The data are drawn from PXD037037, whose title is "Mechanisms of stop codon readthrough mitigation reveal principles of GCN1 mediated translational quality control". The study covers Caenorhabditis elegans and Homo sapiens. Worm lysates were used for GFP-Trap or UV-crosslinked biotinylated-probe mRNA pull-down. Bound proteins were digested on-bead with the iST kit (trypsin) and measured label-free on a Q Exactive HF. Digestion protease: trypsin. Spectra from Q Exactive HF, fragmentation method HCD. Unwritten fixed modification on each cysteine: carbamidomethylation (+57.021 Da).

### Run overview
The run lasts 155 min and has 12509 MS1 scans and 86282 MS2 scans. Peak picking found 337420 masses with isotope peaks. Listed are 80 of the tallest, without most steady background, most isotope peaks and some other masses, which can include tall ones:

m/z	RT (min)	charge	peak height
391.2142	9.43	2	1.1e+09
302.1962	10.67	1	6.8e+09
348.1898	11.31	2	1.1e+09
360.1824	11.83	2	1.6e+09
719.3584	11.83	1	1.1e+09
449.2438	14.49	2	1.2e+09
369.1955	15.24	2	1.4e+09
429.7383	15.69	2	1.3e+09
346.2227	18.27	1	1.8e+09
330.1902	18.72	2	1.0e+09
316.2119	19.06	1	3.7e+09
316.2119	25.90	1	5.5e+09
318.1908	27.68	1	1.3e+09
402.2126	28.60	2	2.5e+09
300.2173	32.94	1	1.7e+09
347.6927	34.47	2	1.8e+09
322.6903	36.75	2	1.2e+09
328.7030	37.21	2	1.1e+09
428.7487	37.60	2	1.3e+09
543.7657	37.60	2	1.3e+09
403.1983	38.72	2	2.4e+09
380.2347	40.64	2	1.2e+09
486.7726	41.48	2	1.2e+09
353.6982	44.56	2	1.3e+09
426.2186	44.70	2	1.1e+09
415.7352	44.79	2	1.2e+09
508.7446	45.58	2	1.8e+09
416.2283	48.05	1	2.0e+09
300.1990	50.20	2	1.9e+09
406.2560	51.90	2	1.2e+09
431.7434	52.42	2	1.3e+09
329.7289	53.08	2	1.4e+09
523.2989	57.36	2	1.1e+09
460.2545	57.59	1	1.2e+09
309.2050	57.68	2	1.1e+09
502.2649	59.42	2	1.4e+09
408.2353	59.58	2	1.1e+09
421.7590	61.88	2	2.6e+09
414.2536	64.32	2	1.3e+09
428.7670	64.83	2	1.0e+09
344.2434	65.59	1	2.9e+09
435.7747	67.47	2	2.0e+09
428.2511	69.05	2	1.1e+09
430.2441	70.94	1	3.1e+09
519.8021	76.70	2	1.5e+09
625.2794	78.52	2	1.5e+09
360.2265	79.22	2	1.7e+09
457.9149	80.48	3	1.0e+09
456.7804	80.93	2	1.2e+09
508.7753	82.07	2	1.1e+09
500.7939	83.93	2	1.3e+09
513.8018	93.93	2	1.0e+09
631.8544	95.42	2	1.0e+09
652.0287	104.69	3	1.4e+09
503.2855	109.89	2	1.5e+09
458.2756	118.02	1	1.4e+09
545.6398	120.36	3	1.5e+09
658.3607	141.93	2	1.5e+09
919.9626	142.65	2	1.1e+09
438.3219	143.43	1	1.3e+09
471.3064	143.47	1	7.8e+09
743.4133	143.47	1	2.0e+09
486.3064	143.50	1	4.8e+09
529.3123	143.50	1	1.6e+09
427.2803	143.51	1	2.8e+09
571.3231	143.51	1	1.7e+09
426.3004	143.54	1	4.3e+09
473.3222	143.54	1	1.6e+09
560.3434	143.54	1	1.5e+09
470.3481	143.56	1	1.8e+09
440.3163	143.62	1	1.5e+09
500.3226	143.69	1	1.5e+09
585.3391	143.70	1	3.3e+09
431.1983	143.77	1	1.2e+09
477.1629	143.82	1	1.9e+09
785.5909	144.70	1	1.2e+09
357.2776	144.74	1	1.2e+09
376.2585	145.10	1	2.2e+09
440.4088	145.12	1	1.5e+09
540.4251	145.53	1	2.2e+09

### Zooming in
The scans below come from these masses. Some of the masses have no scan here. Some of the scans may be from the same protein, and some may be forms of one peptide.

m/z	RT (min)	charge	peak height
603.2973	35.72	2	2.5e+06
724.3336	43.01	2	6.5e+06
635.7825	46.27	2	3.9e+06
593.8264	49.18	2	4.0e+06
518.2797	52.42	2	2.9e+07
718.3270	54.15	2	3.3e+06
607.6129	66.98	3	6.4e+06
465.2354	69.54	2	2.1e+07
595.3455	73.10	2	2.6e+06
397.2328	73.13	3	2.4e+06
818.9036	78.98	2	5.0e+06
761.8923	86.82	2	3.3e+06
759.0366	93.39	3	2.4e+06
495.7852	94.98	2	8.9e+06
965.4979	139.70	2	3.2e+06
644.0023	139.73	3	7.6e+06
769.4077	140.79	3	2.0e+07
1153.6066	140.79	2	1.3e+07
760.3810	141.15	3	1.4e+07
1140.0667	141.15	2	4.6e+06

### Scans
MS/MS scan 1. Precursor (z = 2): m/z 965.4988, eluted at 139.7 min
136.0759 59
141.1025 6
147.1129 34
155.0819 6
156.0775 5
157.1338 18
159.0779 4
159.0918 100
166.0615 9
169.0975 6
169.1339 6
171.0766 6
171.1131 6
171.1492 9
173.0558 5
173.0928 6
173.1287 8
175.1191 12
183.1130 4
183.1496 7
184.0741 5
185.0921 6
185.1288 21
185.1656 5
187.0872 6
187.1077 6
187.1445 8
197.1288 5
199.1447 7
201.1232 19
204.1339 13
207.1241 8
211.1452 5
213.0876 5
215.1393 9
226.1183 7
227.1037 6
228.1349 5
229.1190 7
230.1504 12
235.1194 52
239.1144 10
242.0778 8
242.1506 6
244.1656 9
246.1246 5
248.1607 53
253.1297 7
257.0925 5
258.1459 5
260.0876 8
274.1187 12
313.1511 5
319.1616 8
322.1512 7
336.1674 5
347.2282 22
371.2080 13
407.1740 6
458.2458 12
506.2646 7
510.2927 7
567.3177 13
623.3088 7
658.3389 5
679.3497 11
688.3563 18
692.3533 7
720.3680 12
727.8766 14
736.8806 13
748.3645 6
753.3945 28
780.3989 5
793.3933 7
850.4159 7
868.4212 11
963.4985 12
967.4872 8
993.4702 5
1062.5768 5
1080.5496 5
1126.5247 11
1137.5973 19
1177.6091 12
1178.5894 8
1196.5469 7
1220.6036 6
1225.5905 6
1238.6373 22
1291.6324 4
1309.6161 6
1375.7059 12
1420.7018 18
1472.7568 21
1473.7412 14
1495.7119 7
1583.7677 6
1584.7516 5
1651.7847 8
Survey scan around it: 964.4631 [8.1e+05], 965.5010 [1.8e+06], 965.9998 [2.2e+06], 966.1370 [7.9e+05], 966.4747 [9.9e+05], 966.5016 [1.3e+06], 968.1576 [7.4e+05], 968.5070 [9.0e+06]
Interpreted peaks: {"147.1129": "y1 +K", "248.1607": "y2 +T", "347.2282": "y3 +V", "510.2927": "y4 +Y", "567.3177": "y5 +G", "753.3945": "y6 +W", "868.4212": "y7 +D", "967.4872": "y8 +V", "1137.5973": "y10 +GI", "1238.6373": "y11 +T", "1375.7059": "y12 +H", "688.3563": "y12^2", "1472.7568": "y13 +P", "736.8806": "y13^2", "780.3989": "y14^2 +S", "185.1288": "b2 +AL", "371.2080": "b3 +W", "458.2458": "b4 +S", "692.3533": "b6 +PH", "793.3933": "b7 +T", "850.4159": "b8 +G", "963.4985": "b9 +I", "1062.5768": "b10 +V", "1177.6091": "b11 +D", "1420.7018": "b13 +WG", "1583.7677": "b14 +Y", "230.1504": "y2-18", "679.3497": "y12-18^2", "727.8766": "y13-18^2", "157.1338": "a2", "159.0779": "int TG", "171.1131": "int GI", "173.1287": "int VT-28", "183.1130": "int VT-18", "185.0921": "int SP", "201.1232": "int VT", "207.1241": "int PH-28", "235.1194": "int PH", "239.1144": "int HT", "246.1246": "int WS-28", "274.1187": "int WS", "322.1512": "int SPH", "336.1674": "int PHT", "407.1740": "int WGY", "136.0759": "imm. Y", "159.0918": "imm. W"}
Putative peptide: ALWSPHTGIVDWGYVTK
P(correct): 99%

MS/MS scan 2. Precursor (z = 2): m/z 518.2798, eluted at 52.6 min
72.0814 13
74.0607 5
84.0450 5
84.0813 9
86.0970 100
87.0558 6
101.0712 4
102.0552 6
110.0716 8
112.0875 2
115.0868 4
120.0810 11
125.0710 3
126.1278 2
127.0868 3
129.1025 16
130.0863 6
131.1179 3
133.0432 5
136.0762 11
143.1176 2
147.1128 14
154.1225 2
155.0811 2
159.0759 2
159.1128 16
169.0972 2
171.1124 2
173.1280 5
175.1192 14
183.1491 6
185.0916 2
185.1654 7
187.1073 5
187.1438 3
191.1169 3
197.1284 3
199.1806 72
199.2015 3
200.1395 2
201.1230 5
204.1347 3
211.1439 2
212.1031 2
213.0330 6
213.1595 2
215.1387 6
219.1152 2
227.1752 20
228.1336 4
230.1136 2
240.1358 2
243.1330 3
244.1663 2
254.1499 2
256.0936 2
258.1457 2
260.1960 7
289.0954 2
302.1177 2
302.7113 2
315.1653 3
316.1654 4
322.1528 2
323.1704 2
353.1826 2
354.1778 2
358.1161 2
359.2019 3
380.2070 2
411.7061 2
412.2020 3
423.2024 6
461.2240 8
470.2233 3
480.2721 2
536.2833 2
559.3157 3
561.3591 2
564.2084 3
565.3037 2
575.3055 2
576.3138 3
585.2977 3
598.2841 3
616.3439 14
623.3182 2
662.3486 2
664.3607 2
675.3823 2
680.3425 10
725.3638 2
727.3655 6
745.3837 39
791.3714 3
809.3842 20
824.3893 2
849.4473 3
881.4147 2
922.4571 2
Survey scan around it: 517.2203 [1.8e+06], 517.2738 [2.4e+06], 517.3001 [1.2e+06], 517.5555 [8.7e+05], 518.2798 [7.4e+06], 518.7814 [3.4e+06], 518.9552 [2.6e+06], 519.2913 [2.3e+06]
Interpreted peaks: {"175.1192": "y1 +R", "322.1528": "y2 +M[Oxidation]", "423.2024": "y3 +T", "536.2833": "y4 +I", "623.3182": "y5 +S", "680.3425": "y6 +G", "809.3842": "y7 +E", "922.4571": "y8 +I", "227.1752": "b2 +LI", "359.2019": "y3-64", "559.3157": "y5-64", "616.3439": "y6-64", "745.3837": "y7-64", "791.3714": "y7-18", "199.1806": "a2", "240.1358": "int GSI-18", "258.1457": "int GSI", "74.0607": "imm. T", "84.0450": "imm. E-18", "86.0970": "imm. L/I", "102.0552": "imm. E", "112.0875": "imm. R-17"}
Putative peptide: LIEGSITM[Oxidation]R
P(correct): 99%

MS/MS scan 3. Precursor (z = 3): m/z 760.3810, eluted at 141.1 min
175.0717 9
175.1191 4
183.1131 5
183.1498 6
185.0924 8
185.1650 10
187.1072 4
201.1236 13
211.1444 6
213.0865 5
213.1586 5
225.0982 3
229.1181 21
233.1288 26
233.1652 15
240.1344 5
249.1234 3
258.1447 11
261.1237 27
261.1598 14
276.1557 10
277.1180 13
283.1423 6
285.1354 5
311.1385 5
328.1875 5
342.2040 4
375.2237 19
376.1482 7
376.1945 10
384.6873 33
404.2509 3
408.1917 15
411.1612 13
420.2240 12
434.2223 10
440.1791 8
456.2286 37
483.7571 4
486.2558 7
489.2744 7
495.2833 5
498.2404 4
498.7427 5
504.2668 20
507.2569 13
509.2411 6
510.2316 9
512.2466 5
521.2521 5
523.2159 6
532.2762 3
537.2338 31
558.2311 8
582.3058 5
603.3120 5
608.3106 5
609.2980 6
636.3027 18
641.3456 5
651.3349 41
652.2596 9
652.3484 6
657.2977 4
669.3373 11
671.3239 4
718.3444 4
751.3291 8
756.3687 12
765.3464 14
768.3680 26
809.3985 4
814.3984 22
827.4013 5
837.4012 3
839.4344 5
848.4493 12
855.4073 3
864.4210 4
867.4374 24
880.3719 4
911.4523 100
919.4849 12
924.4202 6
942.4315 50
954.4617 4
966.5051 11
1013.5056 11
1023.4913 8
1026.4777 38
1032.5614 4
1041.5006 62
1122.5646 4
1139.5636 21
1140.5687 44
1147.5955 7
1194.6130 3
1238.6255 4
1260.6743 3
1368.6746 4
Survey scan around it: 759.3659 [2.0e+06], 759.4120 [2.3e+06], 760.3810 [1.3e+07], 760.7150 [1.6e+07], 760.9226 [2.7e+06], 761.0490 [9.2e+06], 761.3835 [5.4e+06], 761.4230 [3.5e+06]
Interpreted peaks: {"276.1557": "y2 +EK", "375.2237": "y3 +V", "504.2668": "y4 +E", "651.3349": "y5 +F", "814.3984": "y6 +Y", "911.4523": "y7 +P", "456.2286": "y7^2", "1026.4777": "y8 +D", "1139.5636": "y9 +I", "1238.6255": "y10 +V", "175.0717": "b2 +SS", "532.2762": "b5 +PLF", "669.3373": "b6 +H", "756.3687": "b7 +S", "827.4013": "b8 +A", "942.4315": "b9 +D", "1041.5006": "b10 +V", "521.2521": "b10^2", "1140.5687": "b11 +V", "1368.6746": "b13 +ID", "258.1447": "y2-18", "486.2558": "y4-18", "809.3985": "b8-18", "924.4202": "b9-18", "1023.4913": "b10-18", "512.2466": "b10-18^2", "1122.5646": "b11-18", "1013.5056": "a10", "183.1498": "int PL-28", "185.0924": "int SP", "185.1650": "int VI-28", "201.1236": "int ID-28", "211.1444": "int PL", "213.0865": "int DP", "213.1586": "int VI", "225.0982": "int HS", "229.1181": "int ID", "233.1288": "int PY-28", "233.1652": "int LF-28", "249.1234": "int FE-28", "261.1237": "int PY", "261.1598": "int LF", "277.1180": "int FE", "283.1423": "int YF-28", "285.1354": "int FH", "311.1385": "int YF", "328.1875": "int VID", "376.1482": "int DPY", "408.1917": "int PYF", "411.1612": "int HSAD", "440.1791": "int YFE", "523.2159": "int DPYF", "537.2338": "int PYFE", "582.3058": "int PLFHS", "636.3027": "int PYFEV", "765.3464": "int PYFEVE"}
Putative peptide: SSPLFHSADVVIDPYFEVEK
P(correct): 99%

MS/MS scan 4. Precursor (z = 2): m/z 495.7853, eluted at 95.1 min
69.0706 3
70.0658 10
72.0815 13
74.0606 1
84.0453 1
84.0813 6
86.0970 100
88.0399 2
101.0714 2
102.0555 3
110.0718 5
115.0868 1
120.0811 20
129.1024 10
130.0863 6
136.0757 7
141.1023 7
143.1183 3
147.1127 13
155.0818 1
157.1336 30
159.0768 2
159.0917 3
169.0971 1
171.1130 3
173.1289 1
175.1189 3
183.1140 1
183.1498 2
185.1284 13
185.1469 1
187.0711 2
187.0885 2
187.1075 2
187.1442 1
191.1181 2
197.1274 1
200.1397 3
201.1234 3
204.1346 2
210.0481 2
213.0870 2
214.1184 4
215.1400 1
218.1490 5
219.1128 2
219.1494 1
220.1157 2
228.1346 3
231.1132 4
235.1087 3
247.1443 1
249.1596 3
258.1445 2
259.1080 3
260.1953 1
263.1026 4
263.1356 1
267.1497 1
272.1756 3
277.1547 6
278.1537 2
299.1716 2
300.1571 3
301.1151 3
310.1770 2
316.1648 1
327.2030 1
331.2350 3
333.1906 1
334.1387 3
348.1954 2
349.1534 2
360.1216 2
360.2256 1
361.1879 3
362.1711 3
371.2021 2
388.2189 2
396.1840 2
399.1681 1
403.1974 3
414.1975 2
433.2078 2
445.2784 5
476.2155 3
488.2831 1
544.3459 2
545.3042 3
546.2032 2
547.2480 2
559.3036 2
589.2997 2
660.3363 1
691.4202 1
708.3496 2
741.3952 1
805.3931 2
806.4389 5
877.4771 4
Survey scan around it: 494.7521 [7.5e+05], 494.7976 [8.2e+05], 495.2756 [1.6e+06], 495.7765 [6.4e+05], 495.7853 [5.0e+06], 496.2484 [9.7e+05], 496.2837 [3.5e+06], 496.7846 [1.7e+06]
Interpreted peaks: {"147.1127": "y1 +K", "218.1490": "y2 +A", "331.2350": "y3 +I", "445.2784": "y4 +N", "544.3459": "y5 +V", "691.4202": "y6 +F", "806.4389": "y7 +D", "877.4771": "y8 +A", "185.1284": "b2 +IA", "300.1571": "b3 +D", "660.3363": "b6 +FVN", "129.1024": "y1-18", "130.0863": "y1-17", "200.1397": "y2-18", "201.1234": "y2-17", "157.1336": "a2", "159.0768": "int AD-28", "187.0711": "int AD", "214.1184": "int VN", "219.1494": "int FV-28", "228.1346": "int NI", "235.1087": "int DF-28", "247.1443": "int FV", "263.1026": "int DF", "299.1716": "int NIA", "327.2030": "int VNI", "334.1387": "int ADF", "361.1879": "int FVN", "362.1711": "int DFV", "433.2078": "int ADFV", "476.2155": "int DFVN", "72.0815": "imm. V", "84.0813": "imm. K-17", "86.0970": "imm. L/I", "88.0399": "imm. D", "120.0811": "imm. F"}
Putative peptide: IADFVNIAK
P(correct): 99%

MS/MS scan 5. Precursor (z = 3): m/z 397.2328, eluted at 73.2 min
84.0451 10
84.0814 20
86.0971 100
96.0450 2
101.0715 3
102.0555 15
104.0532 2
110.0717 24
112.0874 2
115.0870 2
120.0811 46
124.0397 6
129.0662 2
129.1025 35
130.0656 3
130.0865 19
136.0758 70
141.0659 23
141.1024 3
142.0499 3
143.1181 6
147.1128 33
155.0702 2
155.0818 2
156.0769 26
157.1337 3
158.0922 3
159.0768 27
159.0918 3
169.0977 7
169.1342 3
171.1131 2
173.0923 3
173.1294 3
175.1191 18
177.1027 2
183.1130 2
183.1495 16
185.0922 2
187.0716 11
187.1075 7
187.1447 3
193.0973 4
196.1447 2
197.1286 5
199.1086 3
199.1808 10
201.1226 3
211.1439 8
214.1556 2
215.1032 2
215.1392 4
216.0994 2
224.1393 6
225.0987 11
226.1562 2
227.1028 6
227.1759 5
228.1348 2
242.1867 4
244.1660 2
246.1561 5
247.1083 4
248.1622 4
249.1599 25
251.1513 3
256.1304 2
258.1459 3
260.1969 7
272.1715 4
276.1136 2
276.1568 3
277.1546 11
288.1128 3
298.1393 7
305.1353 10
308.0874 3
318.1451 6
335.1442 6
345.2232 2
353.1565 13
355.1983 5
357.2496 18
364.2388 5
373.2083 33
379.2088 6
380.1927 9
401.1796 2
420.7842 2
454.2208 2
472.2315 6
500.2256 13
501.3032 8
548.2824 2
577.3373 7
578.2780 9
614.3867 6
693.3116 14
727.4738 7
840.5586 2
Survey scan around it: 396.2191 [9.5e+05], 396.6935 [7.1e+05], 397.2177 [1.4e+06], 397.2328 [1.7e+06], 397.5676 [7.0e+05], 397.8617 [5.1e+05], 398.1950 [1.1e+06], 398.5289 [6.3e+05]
Interpreted peaks: {"147.1128": "y1 +K", "276.1568": "y2 +E", "373.2083": "y3 +P", "187.1075": "y3^2", "501.3032": "y4 +K", "614.3867": "y5 +L", "727.4738": "y6 +L", "364.2388": "y6^2", "840.5586": "y7 +L", "420.7842": "y7^2", "187.0716": "b2 +GE", "129.1025": "y1-18", "130.0865": "y1-17", "258.1459": "y2-18", "130.0656": "y2-17^2", "355.1983": "y3-18", "159.0768": "a2", "84.0451": "imm. E-18", "84.0814": "imm. K-17", "86.0971": "imm. L/I", "102.0555": "imm. E", "136.0758": "imm. Y"}
Putative peptide: GEYLLLKPEK
P(correct): 99%
Likely co-fragmented peptide: HSQFIGYPIK (3+), giving b2 225.0987, y2 260.1969, b3 353.1565, y3 357.2496, b4 500.2256, y5 577.3373

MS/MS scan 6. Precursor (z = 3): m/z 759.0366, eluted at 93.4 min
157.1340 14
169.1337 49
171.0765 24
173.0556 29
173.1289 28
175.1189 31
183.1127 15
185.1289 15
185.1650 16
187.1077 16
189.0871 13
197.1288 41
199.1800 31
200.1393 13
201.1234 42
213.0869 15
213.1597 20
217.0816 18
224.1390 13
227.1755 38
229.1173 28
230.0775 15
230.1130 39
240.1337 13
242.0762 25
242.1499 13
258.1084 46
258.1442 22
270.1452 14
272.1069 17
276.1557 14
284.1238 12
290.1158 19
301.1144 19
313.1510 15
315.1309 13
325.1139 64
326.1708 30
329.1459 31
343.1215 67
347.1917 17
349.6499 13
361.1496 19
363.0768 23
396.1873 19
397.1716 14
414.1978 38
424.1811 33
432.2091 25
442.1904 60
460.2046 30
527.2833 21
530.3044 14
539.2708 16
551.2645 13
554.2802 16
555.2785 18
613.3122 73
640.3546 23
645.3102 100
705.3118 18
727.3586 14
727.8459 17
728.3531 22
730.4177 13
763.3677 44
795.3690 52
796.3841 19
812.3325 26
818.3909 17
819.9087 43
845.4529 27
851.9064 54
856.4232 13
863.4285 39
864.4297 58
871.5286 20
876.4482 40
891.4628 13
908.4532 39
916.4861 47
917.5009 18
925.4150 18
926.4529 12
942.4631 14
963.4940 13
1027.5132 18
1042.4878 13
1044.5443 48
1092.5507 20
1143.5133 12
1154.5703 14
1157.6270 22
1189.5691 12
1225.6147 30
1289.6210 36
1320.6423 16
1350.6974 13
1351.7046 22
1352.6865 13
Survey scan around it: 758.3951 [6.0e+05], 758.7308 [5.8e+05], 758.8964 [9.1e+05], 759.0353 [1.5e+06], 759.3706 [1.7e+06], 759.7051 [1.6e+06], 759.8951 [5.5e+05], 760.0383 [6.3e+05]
Interpreted peaks: {"276.1557": "y2 +EK", "347.1917": "y3 +A", "891.4628": "y7", "539.2708": "y9^2 +AD", "1289.6210": "y11 +PD", "645.3102": "y11^2", "795.3690": "y14^2 +AND", "851.9064": "y15^2 +L", "908.4532": "y16^2 +I", "173.0556": "b2 +N[Deamidated]G", "460.2046": "b5 +STV", "258.1442": "y2-18", "1225.6147": "y11-64", "613.3122": "y11-64^2", "763.3677": "y14-64^2", "819.9087": "y15-64^2", "876.4482": "y16-64^2", "242.0762": "b3-18", "343.1215": "b4-18", "442.1904": "b5-18", "555.2785": "b6-18", "818.3909": "b16-18^2", "432.2091": "a5", "284.1238": "int PDA", "301.1144": "int AND", "414.1978": "int LAND"}
Putative peptide: N[Deamidated]GSTVILANDPDADRIQM[Oxidation]AEK
P(correct): 90%

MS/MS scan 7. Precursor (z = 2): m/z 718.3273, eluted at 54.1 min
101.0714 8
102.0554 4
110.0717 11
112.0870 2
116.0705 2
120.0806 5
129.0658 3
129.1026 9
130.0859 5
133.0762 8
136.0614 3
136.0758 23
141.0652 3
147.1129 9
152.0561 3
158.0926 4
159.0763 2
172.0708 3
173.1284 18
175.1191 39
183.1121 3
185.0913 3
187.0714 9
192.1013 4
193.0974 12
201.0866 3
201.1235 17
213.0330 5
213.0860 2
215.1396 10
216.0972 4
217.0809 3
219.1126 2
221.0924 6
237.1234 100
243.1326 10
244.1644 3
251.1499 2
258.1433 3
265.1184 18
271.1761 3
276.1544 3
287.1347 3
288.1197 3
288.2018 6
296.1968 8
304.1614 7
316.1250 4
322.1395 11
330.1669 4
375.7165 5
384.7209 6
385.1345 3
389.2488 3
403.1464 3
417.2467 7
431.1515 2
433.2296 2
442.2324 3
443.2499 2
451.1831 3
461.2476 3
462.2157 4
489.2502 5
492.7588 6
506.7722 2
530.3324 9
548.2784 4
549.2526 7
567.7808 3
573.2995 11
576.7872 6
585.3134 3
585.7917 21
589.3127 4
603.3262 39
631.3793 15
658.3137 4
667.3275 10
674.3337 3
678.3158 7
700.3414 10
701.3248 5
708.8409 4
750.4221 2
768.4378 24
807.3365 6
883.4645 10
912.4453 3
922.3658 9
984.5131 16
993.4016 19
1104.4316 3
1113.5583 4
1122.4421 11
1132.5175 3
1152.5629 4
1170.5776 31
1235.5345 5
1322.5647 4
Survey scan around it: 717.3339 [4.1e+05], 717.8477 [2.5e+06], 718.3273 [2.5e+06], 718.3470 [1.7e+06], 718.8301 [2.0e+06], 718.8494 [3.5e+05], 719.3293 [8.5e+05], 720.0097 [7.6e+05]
Interpreted peaks: {"147.1129": "y1 +K", "276.1544": "y2 +E", "462.2157": "y4 +GE", "549.2526": "y5 +S", "807.3365": "y7 +EE", "922.3658": "y8 +D", "993.4016": "y9 +A", "1122.4421": "y10 +E", "1235.5345": "y11 +L", "1322.5647": "y12 +S", "201.1235": "b2 +LS", "443.2499": "b4 +LE", "129.1026": "y1-18", "130.0859": "y1-17", "258.1433": "y2-18", "1104.4316": "y10-18", "183.1121": "b2-18", "296.1968": "b3-18", "173.1284": "a2", "102.0554": "imm. E"}
Putative peptide: LSLEADEESGEEK
P(correct): 99%

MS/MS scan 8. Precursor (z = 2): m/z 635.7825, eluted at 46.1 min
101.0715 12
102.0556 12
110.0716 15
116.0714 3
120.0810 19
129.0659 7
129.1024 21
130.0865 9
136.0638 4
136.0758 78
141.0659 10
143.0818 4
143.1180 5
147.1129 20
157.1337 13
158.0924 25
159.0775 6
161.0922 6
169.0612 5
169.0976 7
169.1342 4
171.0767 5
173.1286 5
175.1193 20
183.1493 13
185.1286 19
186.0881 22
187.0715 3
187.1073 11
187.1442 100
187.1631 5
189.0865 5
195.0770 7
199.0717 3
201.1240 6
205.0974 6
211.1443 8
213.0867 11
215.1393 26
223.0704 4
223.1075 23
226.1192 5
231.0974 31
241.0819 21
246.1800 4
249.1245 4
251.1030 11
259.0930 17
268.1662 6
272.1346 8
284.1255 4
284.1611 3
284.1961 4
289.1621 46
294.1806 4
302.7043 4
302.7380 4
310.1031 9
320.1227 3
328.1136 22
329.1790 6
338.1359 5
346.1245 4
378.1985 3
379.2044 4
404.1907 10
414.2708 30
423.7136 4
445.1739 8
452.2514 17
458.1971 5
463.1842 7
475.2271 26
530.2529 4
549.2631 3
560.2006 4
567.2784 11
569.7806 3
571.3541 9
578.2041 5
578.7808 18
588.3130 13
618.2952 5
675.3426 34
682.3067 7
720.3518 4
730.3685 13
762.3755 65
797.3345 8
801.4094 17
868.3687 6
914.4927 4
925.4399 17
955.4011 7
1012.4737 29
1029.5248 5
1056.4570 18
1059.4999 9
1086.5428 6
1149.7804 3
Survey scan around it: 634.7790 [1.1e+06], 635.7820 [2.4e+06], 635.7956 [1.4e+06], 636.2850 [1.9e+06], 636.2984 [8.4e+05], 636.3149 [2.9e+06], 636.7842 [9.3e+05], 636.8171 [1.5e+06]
Interpreted peaks: {"175.1193": "y1 +R", "289.1621": "y2 +N", "404.1907": "y3 +D", "475.2271": "y4 +A", "588.3130": "y5 +L", "675.3426": "y6 +S", "762.3755": "y7 +S", "925.4399": "y8 +Y", "1012.4737": "y9 +S", "259.0930": "b2 +EE", "346.1245": "b3 +S", "158.0924": "y1-17", "272.1346": "y2-17", "458.1971": "y4-17", "241.0819": "b2-18", "328.1136": "b3-18", "102.0556": "a1", "231.0974": "a2", "320.1227": "int SYS-18", "338.1359": "int SYS", "136.0758": "imm. Y"}
Putative peptide: EESYSSLADNR
P(correct): 99%

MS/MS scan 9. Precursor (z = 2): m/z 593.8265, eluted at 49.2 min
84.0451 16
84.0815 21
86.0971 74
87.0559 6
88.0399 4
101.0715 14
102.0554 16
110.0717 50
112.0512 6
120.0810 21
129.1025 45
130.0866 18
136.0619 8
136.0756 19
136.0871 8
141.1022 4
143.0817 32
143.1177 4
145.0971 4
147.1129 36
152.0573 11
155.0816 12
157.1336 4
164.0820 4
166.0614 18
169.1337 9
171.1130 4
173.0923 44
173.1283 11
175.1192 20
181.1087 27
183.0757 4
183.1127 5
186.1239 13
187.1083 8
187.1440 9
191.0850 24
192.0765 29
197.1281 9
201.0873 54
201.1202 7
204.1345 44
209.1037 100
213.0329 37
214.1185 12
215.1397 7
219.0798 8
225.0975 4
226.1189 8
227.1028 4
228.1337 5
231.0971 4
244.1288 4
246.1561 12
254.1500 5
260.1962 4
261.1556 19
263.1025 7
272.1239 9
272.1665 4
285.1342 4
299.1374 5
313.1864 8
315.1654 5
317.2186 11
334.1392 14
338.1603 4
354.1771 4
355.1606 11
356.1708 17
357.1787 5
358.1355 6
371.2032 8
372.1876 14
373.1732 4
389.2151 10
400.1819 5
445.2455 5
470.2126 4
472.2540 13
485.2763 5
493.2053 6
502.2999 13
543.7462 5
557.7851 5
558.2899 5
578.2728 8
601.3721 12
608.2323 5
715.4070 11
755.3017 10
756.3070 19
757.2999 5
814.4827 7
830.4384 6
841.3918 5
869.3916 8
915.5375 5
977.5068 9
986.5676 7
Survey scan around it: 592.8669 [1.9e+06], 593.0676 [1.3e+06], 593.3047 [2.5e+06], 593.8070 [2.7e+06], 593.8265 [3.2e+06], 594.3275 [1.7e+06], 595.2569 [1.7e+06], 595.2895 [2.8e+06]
Interpreted peaks: {"147.1129": "y1 +K", "261.1556": "y2 +N", "389.2151": "y3 +Q", "502.2999": "y4 +I", "601.3721": "y5 +V", "715.4070": "y6 +N", "814.4827": "y7 +V", "915.5375": "y8 +T", "986.5676": "y9 +A", "201.0873": "b2 +AE", "272.1239": "b3 +A", "373.1732": "b4 +T", "129.1025": "y1-18", "130.0866": "y1-17", "371.2032": "y3-18", "372.1876": "y3-17", "485.2763": "y4-17", "183.0757": "b2-18", "355.1606": "b4-18", "173.0923": "a2", "244.1288": "a3", "313.1864": "int VNV", "315.1654": "int TVN", "84.0451": "imm. E-18", "84.0815": "imm. K-17", "86.0971": "imm. L/I", "87.0559": "imm. N", "101.0715": "imm. Q", "102.0554": "imm. E"}
Putative peptide: AEATVNVIQNK
P(correct): 99%

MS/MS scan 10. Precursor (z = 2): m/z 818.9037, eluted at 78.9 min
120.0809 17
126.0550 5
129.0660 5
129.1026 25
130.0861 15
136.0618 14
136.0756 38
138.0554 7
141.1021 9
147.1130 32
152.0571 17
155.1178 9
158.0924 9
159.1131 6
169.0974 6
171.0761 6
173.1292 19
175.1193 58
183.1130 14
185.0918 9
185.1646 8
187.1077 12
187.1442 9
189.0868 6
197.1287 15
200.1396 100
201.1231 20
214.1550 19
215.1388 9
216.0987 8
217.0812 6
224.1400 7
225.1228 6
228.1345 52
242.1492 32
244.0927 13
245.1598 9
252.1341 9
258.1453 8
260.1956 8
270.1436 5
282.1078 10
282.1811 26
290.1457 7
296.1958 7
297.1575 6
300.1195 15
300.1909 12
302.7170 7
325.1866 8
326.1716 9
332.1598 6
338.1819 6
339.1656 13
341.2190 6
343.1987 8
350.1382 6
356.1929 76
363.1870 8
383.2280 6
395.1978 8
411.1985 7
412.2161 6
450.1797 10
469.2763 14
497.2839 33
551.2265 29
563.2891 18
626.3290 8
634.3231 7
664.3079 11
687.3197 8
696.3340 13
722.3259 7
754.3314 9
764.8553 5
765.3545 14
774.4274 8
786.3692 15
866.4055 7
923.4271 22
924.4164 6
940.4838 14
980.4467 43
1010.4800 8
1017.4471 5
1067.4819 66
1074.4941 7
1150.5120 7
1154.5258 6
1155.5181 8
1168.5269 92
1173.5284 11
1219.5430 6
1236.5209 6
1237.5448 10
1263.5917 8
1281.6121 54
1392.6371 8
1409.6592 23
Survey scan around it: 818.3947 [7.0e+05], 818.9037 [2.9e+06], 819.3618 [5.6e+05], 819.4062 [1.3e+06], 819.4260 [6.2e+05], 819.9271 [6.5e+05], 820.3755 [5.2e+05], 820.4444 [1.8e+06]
Interpreted peaks: {"175.1193": "y1 +R", "290.1457": "y2 +D", "450.1797": "y3 +C", "551.2265": "y4 +T", "664.3079": "y5 +I", "765.3545": "y6 +T", "866.4055": "y7 +T", "923.4271": "y8 +G", "980.4467": "y9 +G", "1067.4819": "y10 +S", "1168.5269": "y11 +T", "1281.6121": "y12 +L", "1409.6592": "y13 +Q", "228.1345": "b2 +NI", "356.1929": "b3 +Q", "469.2763": "b4 +L", "158.0924": "y1-17", "1150.5120": "y11-18", "1263.5917": "y12-18", "1392.6371": "y13-17", "696.3340": "y13-18^2", "338.1819": "b3-18", "339.1656": "b3-17", "200.1396": "a2", "171.0761": "int TS-18", "187.1442": "int LT-28", "189.0868": "int TS", "197.1287": "int LT-18", "214.1550": "int IQ-28", "215.1388": "int LT", "216.0987": "int GGT", "242.1492": "int IQ", "325.1866": "int QLT-18", "343.1987": "int QLT"}
Putative peptide: NIQLTSGGTTITCDR
P(correct): 99%

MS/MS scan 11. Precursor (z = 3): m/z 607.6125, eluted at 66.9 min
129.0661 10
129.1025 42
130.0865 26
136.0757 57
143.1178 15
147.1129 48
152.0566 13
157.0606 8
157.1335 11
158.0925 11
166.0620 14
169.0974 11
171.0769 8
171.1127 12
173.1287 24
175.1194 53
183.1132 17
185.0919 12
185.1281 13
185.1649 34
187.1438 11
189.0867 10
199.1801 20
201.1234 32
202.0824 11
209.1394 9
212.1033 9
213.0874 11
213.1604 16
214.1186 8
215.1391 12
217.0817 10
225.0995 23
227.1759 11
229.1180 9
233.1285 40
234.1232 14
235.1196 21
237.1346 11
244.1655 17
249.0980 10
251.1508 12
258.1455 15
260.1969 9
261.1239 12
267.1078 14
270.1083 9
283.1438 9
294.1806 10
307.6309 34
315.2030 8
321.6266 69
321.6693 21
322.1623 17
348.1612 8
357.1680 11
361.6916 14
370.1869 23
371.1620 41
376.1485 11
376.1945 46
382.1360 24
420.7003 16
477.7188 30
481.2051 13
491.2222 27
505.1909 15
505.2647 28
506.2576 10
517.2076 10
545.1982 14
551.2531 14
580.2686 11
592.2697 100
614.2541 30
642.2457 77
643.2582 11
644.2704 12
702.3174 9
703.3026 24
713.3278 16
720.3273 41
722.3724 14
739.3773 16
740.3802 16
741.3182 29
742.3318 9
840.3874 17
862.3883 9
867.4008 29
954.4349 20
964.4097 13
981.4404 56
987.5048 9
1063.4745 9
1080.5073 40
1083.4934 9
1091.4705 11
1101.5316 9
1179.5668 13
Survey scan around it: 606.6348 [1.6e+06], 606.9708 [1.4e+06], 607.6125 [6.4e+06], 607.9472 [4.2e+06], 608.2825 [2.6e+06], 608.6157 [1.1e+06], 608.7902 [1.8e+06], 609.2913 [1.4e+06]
Interpreted peaks: {"175.1194": "y1 +R", "376.1945": "y3 +NS", "491.2222": "y4 +D", "592.2697": "y5 +T", "720.3273": "y6 +Q", "867.4008": "y7 +F", "981.4404": "y8 +N", "1080.5073": "y9 +V", "1179.5668": "y10 +V", "862.3883": "y14^2", "261.1239": "b2 +PY", "376.1485": "b3 +D", "505.1909": "b4 +E", "642.2457": "b5 +H", "321.6266": "b5^2", "741.3182": "b6 +V", "371.1620": "b6^2", "840.3874": "b7 +V", "420.7003": "b7^2", "954.4349": "b8 +N", "477.7188": "b8^2", "551.2531": "b9^2 +F", "158.0925": "y1-17", "702.3174": "y6-18", "703.3026": "y6-17", "964.4097": "y8-17", "1063.4745": "y9-17", "1083.4934": "b9-18", "233.1285": "a2", "348.1612": "a3", "614.2541": "a5", "713.3278": "a6", "189.0867": "int TD-28", "202.0824": "int NS", "209.1394": "int HV-28", "214.1186": "int VN", "217.0817": "int TD", "237.1346": "int HV", "249.0980": "int EH-18", "267.1078": "int EH", "382.1360": "int DEH", "481.2051": "int DEHV", "545.1982": "int YDEH", "136.0757": "imm. Y"}
Putative peptide: PYDEHVVNFQTDNSR
P(correct): 99%

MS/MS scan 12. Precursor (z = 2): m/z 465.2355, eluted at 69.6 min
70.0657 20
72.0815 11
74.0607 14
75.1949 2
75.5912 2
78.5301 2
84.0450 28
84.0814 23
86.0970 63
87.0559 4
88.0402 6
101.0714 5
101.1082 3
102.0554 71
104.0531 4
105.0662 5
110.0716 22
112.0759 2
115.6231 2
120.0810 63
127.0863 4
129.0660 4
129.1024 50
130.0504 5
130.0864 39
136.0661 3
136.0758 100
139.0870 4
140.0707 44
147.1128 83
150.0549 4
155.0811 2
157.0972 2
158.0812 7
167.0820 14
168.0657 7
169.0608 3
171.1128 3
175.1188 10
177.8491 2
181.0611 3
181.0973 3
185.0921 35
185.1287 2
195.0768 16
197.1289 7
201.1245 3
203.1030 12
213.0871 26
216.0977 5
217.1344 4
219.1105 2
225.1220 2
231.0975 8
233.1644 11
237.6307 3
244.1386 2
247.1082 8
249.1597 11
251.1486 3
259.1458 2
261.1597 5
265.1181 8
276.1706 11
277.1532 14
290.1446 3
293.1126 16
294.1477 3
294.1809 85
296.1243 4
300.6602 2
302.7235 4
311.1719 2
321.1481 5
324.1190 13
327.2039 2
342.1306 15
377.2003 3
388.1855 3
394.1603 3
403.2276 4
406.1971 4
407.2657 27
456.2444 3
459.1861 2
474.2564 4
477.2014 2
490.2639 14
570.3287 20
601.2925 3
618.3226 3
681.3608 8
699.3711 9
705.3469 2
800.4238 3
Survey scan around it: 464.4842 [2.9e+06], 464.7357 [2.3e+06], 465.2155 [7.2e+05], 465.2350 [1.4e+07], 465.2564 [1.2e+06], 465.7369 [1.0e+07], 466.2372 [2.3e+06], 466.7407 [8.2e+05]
Interpreted peaks: {"147.1128": "y1 +K", "294.1809": "y2 +F", "407.2657": "y3 +L", "570.3287": "y4 +Y", "699.3711": "y5 +E", "800.4238": "y6 +T", "231.0975": "b2 +ET", "129.1024": "y1-18", "130.0864": "y1-17", "276.1706": "y2-18", "277.1532": "y2-17", "681.3608": "y5-18", "213.0871": "b2-18", "342.1306": "b3-18", "102.0554": "a1", "203.1030": "a2", "233.1644": "int LF-28", "261.1597": "int LF", "265.1181": "int EY-28", "293.1126": "int EY", "388.1855": "int EYL-18", "394.1603": "int TEY", "406.1971": "int EYL", "74.0607": "imm. T", "84.0450": "imm. E-18", "84.0814": "imm. K-17", "86.0970": "imm. L/I", "101.1082": "imm. K", "120.0810": "imm. F", "136.0758": "imm. Y"}
Putative peptide: ETEYLFK
P(correct): 99%

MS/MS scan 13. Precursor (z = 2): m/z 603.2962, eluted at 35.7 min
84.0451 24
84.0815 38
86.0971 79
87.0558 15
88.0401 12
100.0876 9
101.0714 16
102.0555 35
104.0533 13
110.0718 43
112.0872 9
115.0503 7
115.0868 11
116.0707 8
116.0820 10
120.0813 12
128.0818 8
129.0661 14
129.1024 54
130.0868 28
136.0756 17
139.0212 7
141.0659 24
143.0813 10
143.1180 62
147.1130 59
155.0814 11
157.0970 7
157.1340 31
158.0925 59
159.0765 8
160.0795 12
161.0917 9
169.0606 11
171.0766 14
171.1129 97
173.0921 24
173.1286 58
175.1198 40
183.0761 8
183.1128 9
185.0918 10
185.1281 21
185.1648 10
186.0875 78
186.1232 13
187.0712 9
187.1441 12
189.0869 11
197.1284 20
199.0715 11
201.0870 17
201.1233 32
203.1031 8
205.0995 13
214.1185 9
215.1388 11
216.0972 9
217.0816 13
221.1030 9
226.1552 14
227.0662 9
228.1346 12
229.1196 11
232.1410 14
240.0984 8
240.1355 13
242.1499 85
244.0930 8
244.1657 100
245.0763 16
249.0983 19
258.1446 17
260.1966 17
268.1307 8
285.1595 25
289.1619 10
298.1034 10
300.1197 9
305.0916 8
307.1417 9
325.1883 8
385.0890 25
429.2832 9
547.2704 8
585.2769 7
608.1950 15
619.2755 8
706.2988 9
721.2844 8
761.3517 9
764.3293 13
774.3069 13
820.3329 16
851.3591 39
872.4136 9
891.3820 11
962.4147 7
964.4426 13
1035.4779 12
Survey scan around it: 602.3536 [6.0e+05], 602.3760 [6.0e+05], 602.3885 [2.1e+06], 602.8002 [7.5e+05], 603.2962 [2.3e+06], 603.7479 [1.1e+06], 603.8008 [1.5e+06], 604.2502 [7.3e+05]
Interpreted peaks: {"147.1130": "y1 +K", "244.1657": "y2 +P", "547.2704": "y5 +STD", "764.3293": "y7 +GC", "851.3591": "y8 +S", "964.4426": "y9 +L", "1035.4779": "y10 +A", "171.1129": "b2 +VA", "242.1499": "b3 +A", "129.1024": "y1-18", "130.0868": "y1-17", "226.1552": "y2-18", "143.1180": "a2", "240.1355": "int LSG-18", "258.1446": "int LSG", "305.0916": "int SGC", "84.0815": "imm. K-17", "86.0971": "imm. L/I", "88.0401": "imm. D"}
Putative peptide: VAALSGCSTDPK
P(correct): 99%

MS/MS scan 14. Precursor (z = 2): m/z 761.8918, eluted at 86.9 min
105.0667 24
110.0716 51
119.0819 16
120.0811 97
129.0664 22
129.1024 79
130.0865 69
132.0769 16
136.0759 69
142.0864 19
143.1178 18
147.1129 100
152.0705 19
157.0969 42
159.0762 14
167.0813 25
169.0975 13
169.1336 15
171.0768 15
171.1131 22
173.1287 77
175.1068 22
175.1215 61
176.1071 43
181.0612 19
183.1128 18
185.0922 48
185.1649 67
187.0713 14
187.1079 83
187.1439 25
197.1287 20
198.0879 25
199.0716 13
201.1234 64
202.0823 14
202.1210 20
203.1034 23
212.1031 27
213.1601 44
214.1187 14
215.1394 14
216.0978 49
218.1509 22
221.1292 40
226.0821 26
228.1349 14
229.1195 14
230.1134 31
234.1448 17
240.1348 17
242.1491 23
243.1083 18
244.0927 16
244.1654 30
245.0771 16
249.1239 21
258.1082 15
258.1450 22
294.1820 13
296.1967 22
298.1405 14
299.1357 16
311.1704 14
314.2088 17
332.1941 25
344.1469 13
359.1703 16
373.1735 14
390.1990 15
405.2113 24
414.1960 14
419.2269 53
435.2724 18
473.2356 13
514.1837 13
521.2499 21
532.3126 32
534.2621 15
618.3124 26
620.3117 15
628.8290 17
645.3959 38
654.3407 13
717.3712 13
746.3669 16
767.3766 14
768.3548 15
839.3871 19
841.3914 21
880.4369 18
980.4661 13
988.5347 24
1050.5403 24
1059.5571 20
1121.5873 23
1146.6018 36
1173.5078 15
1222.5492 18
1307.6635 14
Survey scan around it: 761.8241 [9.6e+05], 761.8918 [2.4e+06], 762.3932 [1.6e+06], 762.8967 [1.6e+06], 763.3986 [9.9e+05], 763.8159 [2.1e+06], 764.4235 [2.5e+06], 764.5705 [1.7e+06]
Interpreted peaks: {"147.1129": "y1 +K", "332.1941": "y3 +GQ", "419.2269": "y4 +S", "532.3126": "y5 +L", "645.3959": "y6 +L", "988.5347": "y9 +DEV", "1146.6018": "y11 +SA", "249.1239": "b2 +FT", "129.1024": "y1-18", "130.0865": "y1-17", "258.1450": "y2-17", "628.8290": "y12-18^2", "359.1703": "b3-18", "221.1292": "a2", "296.1967": "int LLS-18", "314.2088": "int LLS", "344.1469": "int DEV", "120.0811": "imm. F"}
Putative peptide: FTQSADEVLLSGQK
P(correct): 99%

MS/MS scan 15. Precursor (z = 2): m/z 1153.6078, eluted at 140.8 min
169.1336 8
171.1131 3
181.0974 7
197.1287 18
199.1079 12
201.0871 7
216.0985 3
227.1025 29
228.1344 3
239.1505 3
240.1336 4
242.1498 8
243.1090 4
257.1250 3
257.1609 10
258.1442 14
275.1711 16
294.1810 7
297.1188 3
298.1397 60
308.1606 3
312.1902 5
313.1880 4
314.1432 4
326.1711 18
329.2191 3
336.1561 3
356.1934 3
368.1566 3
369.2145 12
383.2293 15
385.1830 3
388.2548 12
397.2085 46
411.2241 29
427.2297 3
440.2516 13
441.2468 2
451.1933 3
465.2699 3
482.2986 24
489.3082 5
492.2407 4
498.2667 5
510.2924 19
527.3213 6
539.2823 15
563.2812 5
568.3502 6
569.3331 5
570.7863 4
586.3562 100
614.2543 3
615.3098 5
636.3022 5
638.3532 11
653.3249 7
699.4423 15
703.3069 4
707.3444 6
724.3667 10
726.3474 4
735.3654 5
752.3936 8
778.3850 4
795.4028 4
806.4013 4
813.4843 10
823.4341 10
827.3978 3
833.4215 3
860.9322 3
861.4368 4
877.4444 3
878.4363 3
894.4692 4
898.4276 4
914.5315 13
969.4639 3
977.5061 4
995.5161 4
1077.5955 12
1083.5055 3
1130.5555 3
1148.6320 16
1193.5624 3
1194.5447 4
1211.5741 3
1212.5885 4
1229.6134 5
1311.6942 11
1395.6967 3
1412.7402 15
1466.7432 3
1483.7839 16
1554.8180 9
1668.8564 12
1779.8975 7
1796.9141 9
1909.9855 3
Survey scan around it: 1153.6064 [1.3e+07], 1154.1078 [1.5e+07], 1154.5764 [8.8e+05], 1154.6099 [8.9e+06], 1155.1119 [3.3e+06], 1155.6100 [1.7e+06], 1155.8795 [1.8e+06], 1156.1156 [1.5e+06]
Interpreted peaks: {"275.1711": "y2 +QK", "388.2548": "y3 +I", "489.3082": "y4 +T", "586.3562": "y5 +P", "699.4423": "y6 +L", "813.4843": "y7 +N", "914.5315": "y8 +T", "1077.5955": "y9 +Y", "1148.6320": "y10 +A", "1311.6942": "y11 +Y", "1412.7402": "y12 +T", "1483.7839": "y13 +A", "1554.8180": "y14 +A", "1668.8564": "y15 +N", "1796.9141": "y16 +Q", "197.1287": "b2 +VP", "326.1711": "b3 +E", "397.2085": "b4 +A", "510.2924": "b5 +I", "638.3532": "b6 +Q", "752.3936": "b7 +N", "823.4341": "b8 +A", "894.4692": "b9 +A", "995.5161": "b10 +T", "1229.6134": "b12 +YA", "257.1609": "y2-18", "258.1442": "y2-17", "568.3502": "y5-18", "569.3331": "y5-17", "1466.7432": "y13-17", "1779.8975": "y16-17", "308.1606": "b3-18", "735.3654": "b7-17", "806.4013": "b8-17", "877.4444": "b9-17", "977.5061": "b10-18", "1212.5885": "b12-17", "169.1336": "a2", "369.2145": "a4", "482.2986": "a5", "171.1131": "int PT-28", "181.0974": "int PT-18", "199.1079": "int PT", "201.0871": "int EA", "216.0985": "int TN", "227.1025": "int PE", "228.1344": "int NL", "242.1498": "int IQ", "243.1090": "int QN", "257.1250": "int NAA", "294.1810": "int LPT-18", "298.1397": "int PEA", "312.1902": "int LPT", "313.1880": "int AIQ", "336.1561": "int ATY", "356.1934": "int IQN", "385.1830": "int QNAA", "411.2241": "int PEAI", "427.2297": "int AIQN", "440.2516": "int PTIQ", "539.2823": "int PEAIQ", "653.3249": "int PEAIQN"}
Putative peptide: VPEAIQNAATYAYTNLPTIQK
P(correct): 99%

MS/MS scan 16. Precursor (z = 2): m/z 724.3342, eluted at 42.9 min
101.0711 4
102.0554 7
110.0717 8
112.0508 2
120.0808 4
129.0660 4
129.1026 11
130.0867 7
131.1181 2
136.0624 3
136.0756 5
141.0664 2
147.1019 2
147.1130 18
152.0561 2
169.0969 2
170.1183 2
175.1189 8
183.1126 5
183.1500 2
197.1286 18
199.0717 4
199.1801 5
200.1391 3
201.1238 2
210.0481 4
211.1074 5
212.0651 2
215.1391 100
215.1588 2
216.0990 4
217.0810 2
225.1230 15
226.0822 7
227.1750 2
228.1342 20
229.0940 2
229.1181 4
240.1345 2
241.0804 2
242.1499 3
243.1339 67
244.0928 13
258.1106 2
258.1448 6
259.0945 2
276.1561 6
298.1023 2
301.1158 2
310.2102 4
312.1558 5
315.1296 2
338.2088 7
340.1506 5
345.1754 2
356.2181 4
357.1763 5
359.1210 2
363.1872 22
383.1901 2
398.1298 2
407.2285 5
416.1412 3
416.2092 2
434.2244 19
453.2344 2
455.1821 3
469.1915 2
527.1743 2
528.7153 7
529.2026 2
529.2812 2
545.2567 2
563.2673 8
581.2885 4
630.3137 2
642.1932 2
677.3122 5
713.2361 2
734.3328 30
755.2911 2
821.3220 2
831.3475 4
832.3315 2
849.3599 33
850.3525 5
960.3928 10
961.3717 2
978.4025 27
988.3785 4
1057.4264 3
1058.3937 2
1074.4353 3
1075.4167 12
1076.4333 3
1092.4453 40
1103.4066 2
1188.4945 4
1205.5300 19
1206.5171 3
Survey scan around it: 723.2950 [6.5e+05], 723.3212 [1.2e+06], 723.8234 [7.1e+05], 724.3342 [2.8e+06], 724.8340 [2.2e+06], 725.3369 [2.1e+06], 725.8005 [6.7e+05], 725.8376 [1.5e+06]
Interpreted peaks: {"147.1130": "y1 +K", "276.1561": "y2 +E", "363.1872": "y3 +S", "434.2244": "y4 +A", "563.2673": "y5 +E", "677.3122": "y6 +N", "734.3328": "y7 +G", "849.3599": "y8 +D", "978.4025": "y9 +E", "1092.4453": "y10 +N", "1205.5300": "y11 +L", "243.1339": "b2 +EL", "356.2181": "b3 +L", "129.1026": "y1-18", "130.0867": "y1-17", "258.1448": "y2-18", "345.1754": "y3-18", "545.2567": "y5-18", "831.3475": "y8-18", "832.3315": "y8-17", "960.3928": "y9-18", "961.3717": "y9-17", "1074.4353": "y10-18", "1075.4167": "y10-17", "1188.4945": "y11-17", "225.1230": "b2-18", "338.2088": "b3-18", "453.2344": "b4-17", "581.2885": "b5-18", "102.0554": "a1", "215.1391": "a2", "199.0717": "int SE-18", "199.1801": "int LL-28", "200.1391": "int LN-28", "216.0990": "int NE-28", "217.0810": "int SE", "226.0822": "int NE-18", "227.1750": "int LL", "228.1342": "int LN", "244.0928": "int NE", "301.1158": "int GNE", "315.1296": "int NEA", "357.1763": "int LNE", "359.1210": "int NED", "416.1412": "int NEDG"}
Putative peptide: ELLNEDGNEASEK
P(correct): 99%

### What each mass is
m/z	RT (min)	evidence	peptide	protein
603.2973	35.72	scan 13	VAALSGCSTDPK	Y45G12B.3
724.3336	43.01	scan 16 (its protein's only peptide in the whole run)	ELLNEDGNEASEK	cyp-32a1 (rests on one peptide)
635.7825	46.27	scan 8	EESYSSLADNR	snx-6
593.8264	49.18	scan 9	AEATVNVIQNK	HotDog ACOT-type domain-containing protein (Q23044)
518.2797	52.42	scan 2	LIEGSITM[Oxidation]R	imp-2
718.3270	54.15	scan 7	LSLEADEESGEEK	tps-1
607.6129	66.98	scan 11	PYDEHVVNFQTDNSR	C18H7.11
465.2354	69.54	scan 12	ETEYLFK	imp-2
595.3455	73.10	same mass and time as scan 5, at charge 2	GEYLLLKPEK	Y45G12B.3
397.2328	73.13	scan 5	GEYLLLKPEK	Y45G12B.3
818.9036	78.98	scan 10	NIQLTSGGTTITCDR	C18H7.11
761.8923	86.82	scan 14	FTQSADEVLLSGQK	snx-6
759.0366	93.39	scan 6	N[Deamidated]GSTVILANDPDADRIQM[Oxidation]AEK	pgm-2
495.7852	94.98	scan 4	IADFVNIAK	tps-1
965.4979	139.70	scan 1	ALWSPHTGIVDWGYVTK	Y45G12B.3
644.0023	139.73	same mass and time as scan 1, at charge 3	ALWSPHTGIVDWGYVTK	Y45G12B.3
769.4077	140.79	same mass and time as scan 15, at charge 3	VPEAIQNAATYAYTNLPTIQK	imp-2
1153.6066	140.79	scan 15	VPEAIQNAATYAYTNLPTIQK	imp-2
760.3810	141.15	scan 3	SSPLFHSADVVIDPYFEVEK	pgm-2
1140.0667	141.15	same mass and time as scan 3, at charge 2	SSPLFHSADVVIDPYFEVEK	pgm-2

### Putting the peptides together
- Scans 1, 5 and 13: 3 peptides of L-2-hydroxyglutarate dehydrogenase, mitochondrial (Y45G12B.3, Q9N4Z0). These scans cover residues 161-177, 236-247 and 253-262 of its 433 residues.
- Scans 2, 12 and 15: 3 peptides of Intramembrane protease 2 (imp-2, P49049). These scans cover residues 58-66, 146-166 and 236-242 of its 468 residues.
- Scans 3 and 6: 2 peptides of Phosphoglucomutase-2 (pgm-2, O45934). These scans cover residues 200-219 and 300-320 of its 595 residues.
- Scans 4 and 7: 2 peptides of Alpha,alpha-trehalose-phosphate synthase [UDP-forming] 1 (tps-1, Q7YZT6). These scans cover residues 627-635 and 932-944 of its 1331 residues.
- Scans 8 and 14: 2 peptides of PX domain-containing protein (snx-6, D9PTP5). These scans cover residues 77-87 and 262-275 of its 478 residues.
- Scans 10 and 11: 2 peptides of CUB_2 domain-containing protein (C18H7.11, Q4R118). These scans cover residues 57-71 and 264-278 of its 404 residues.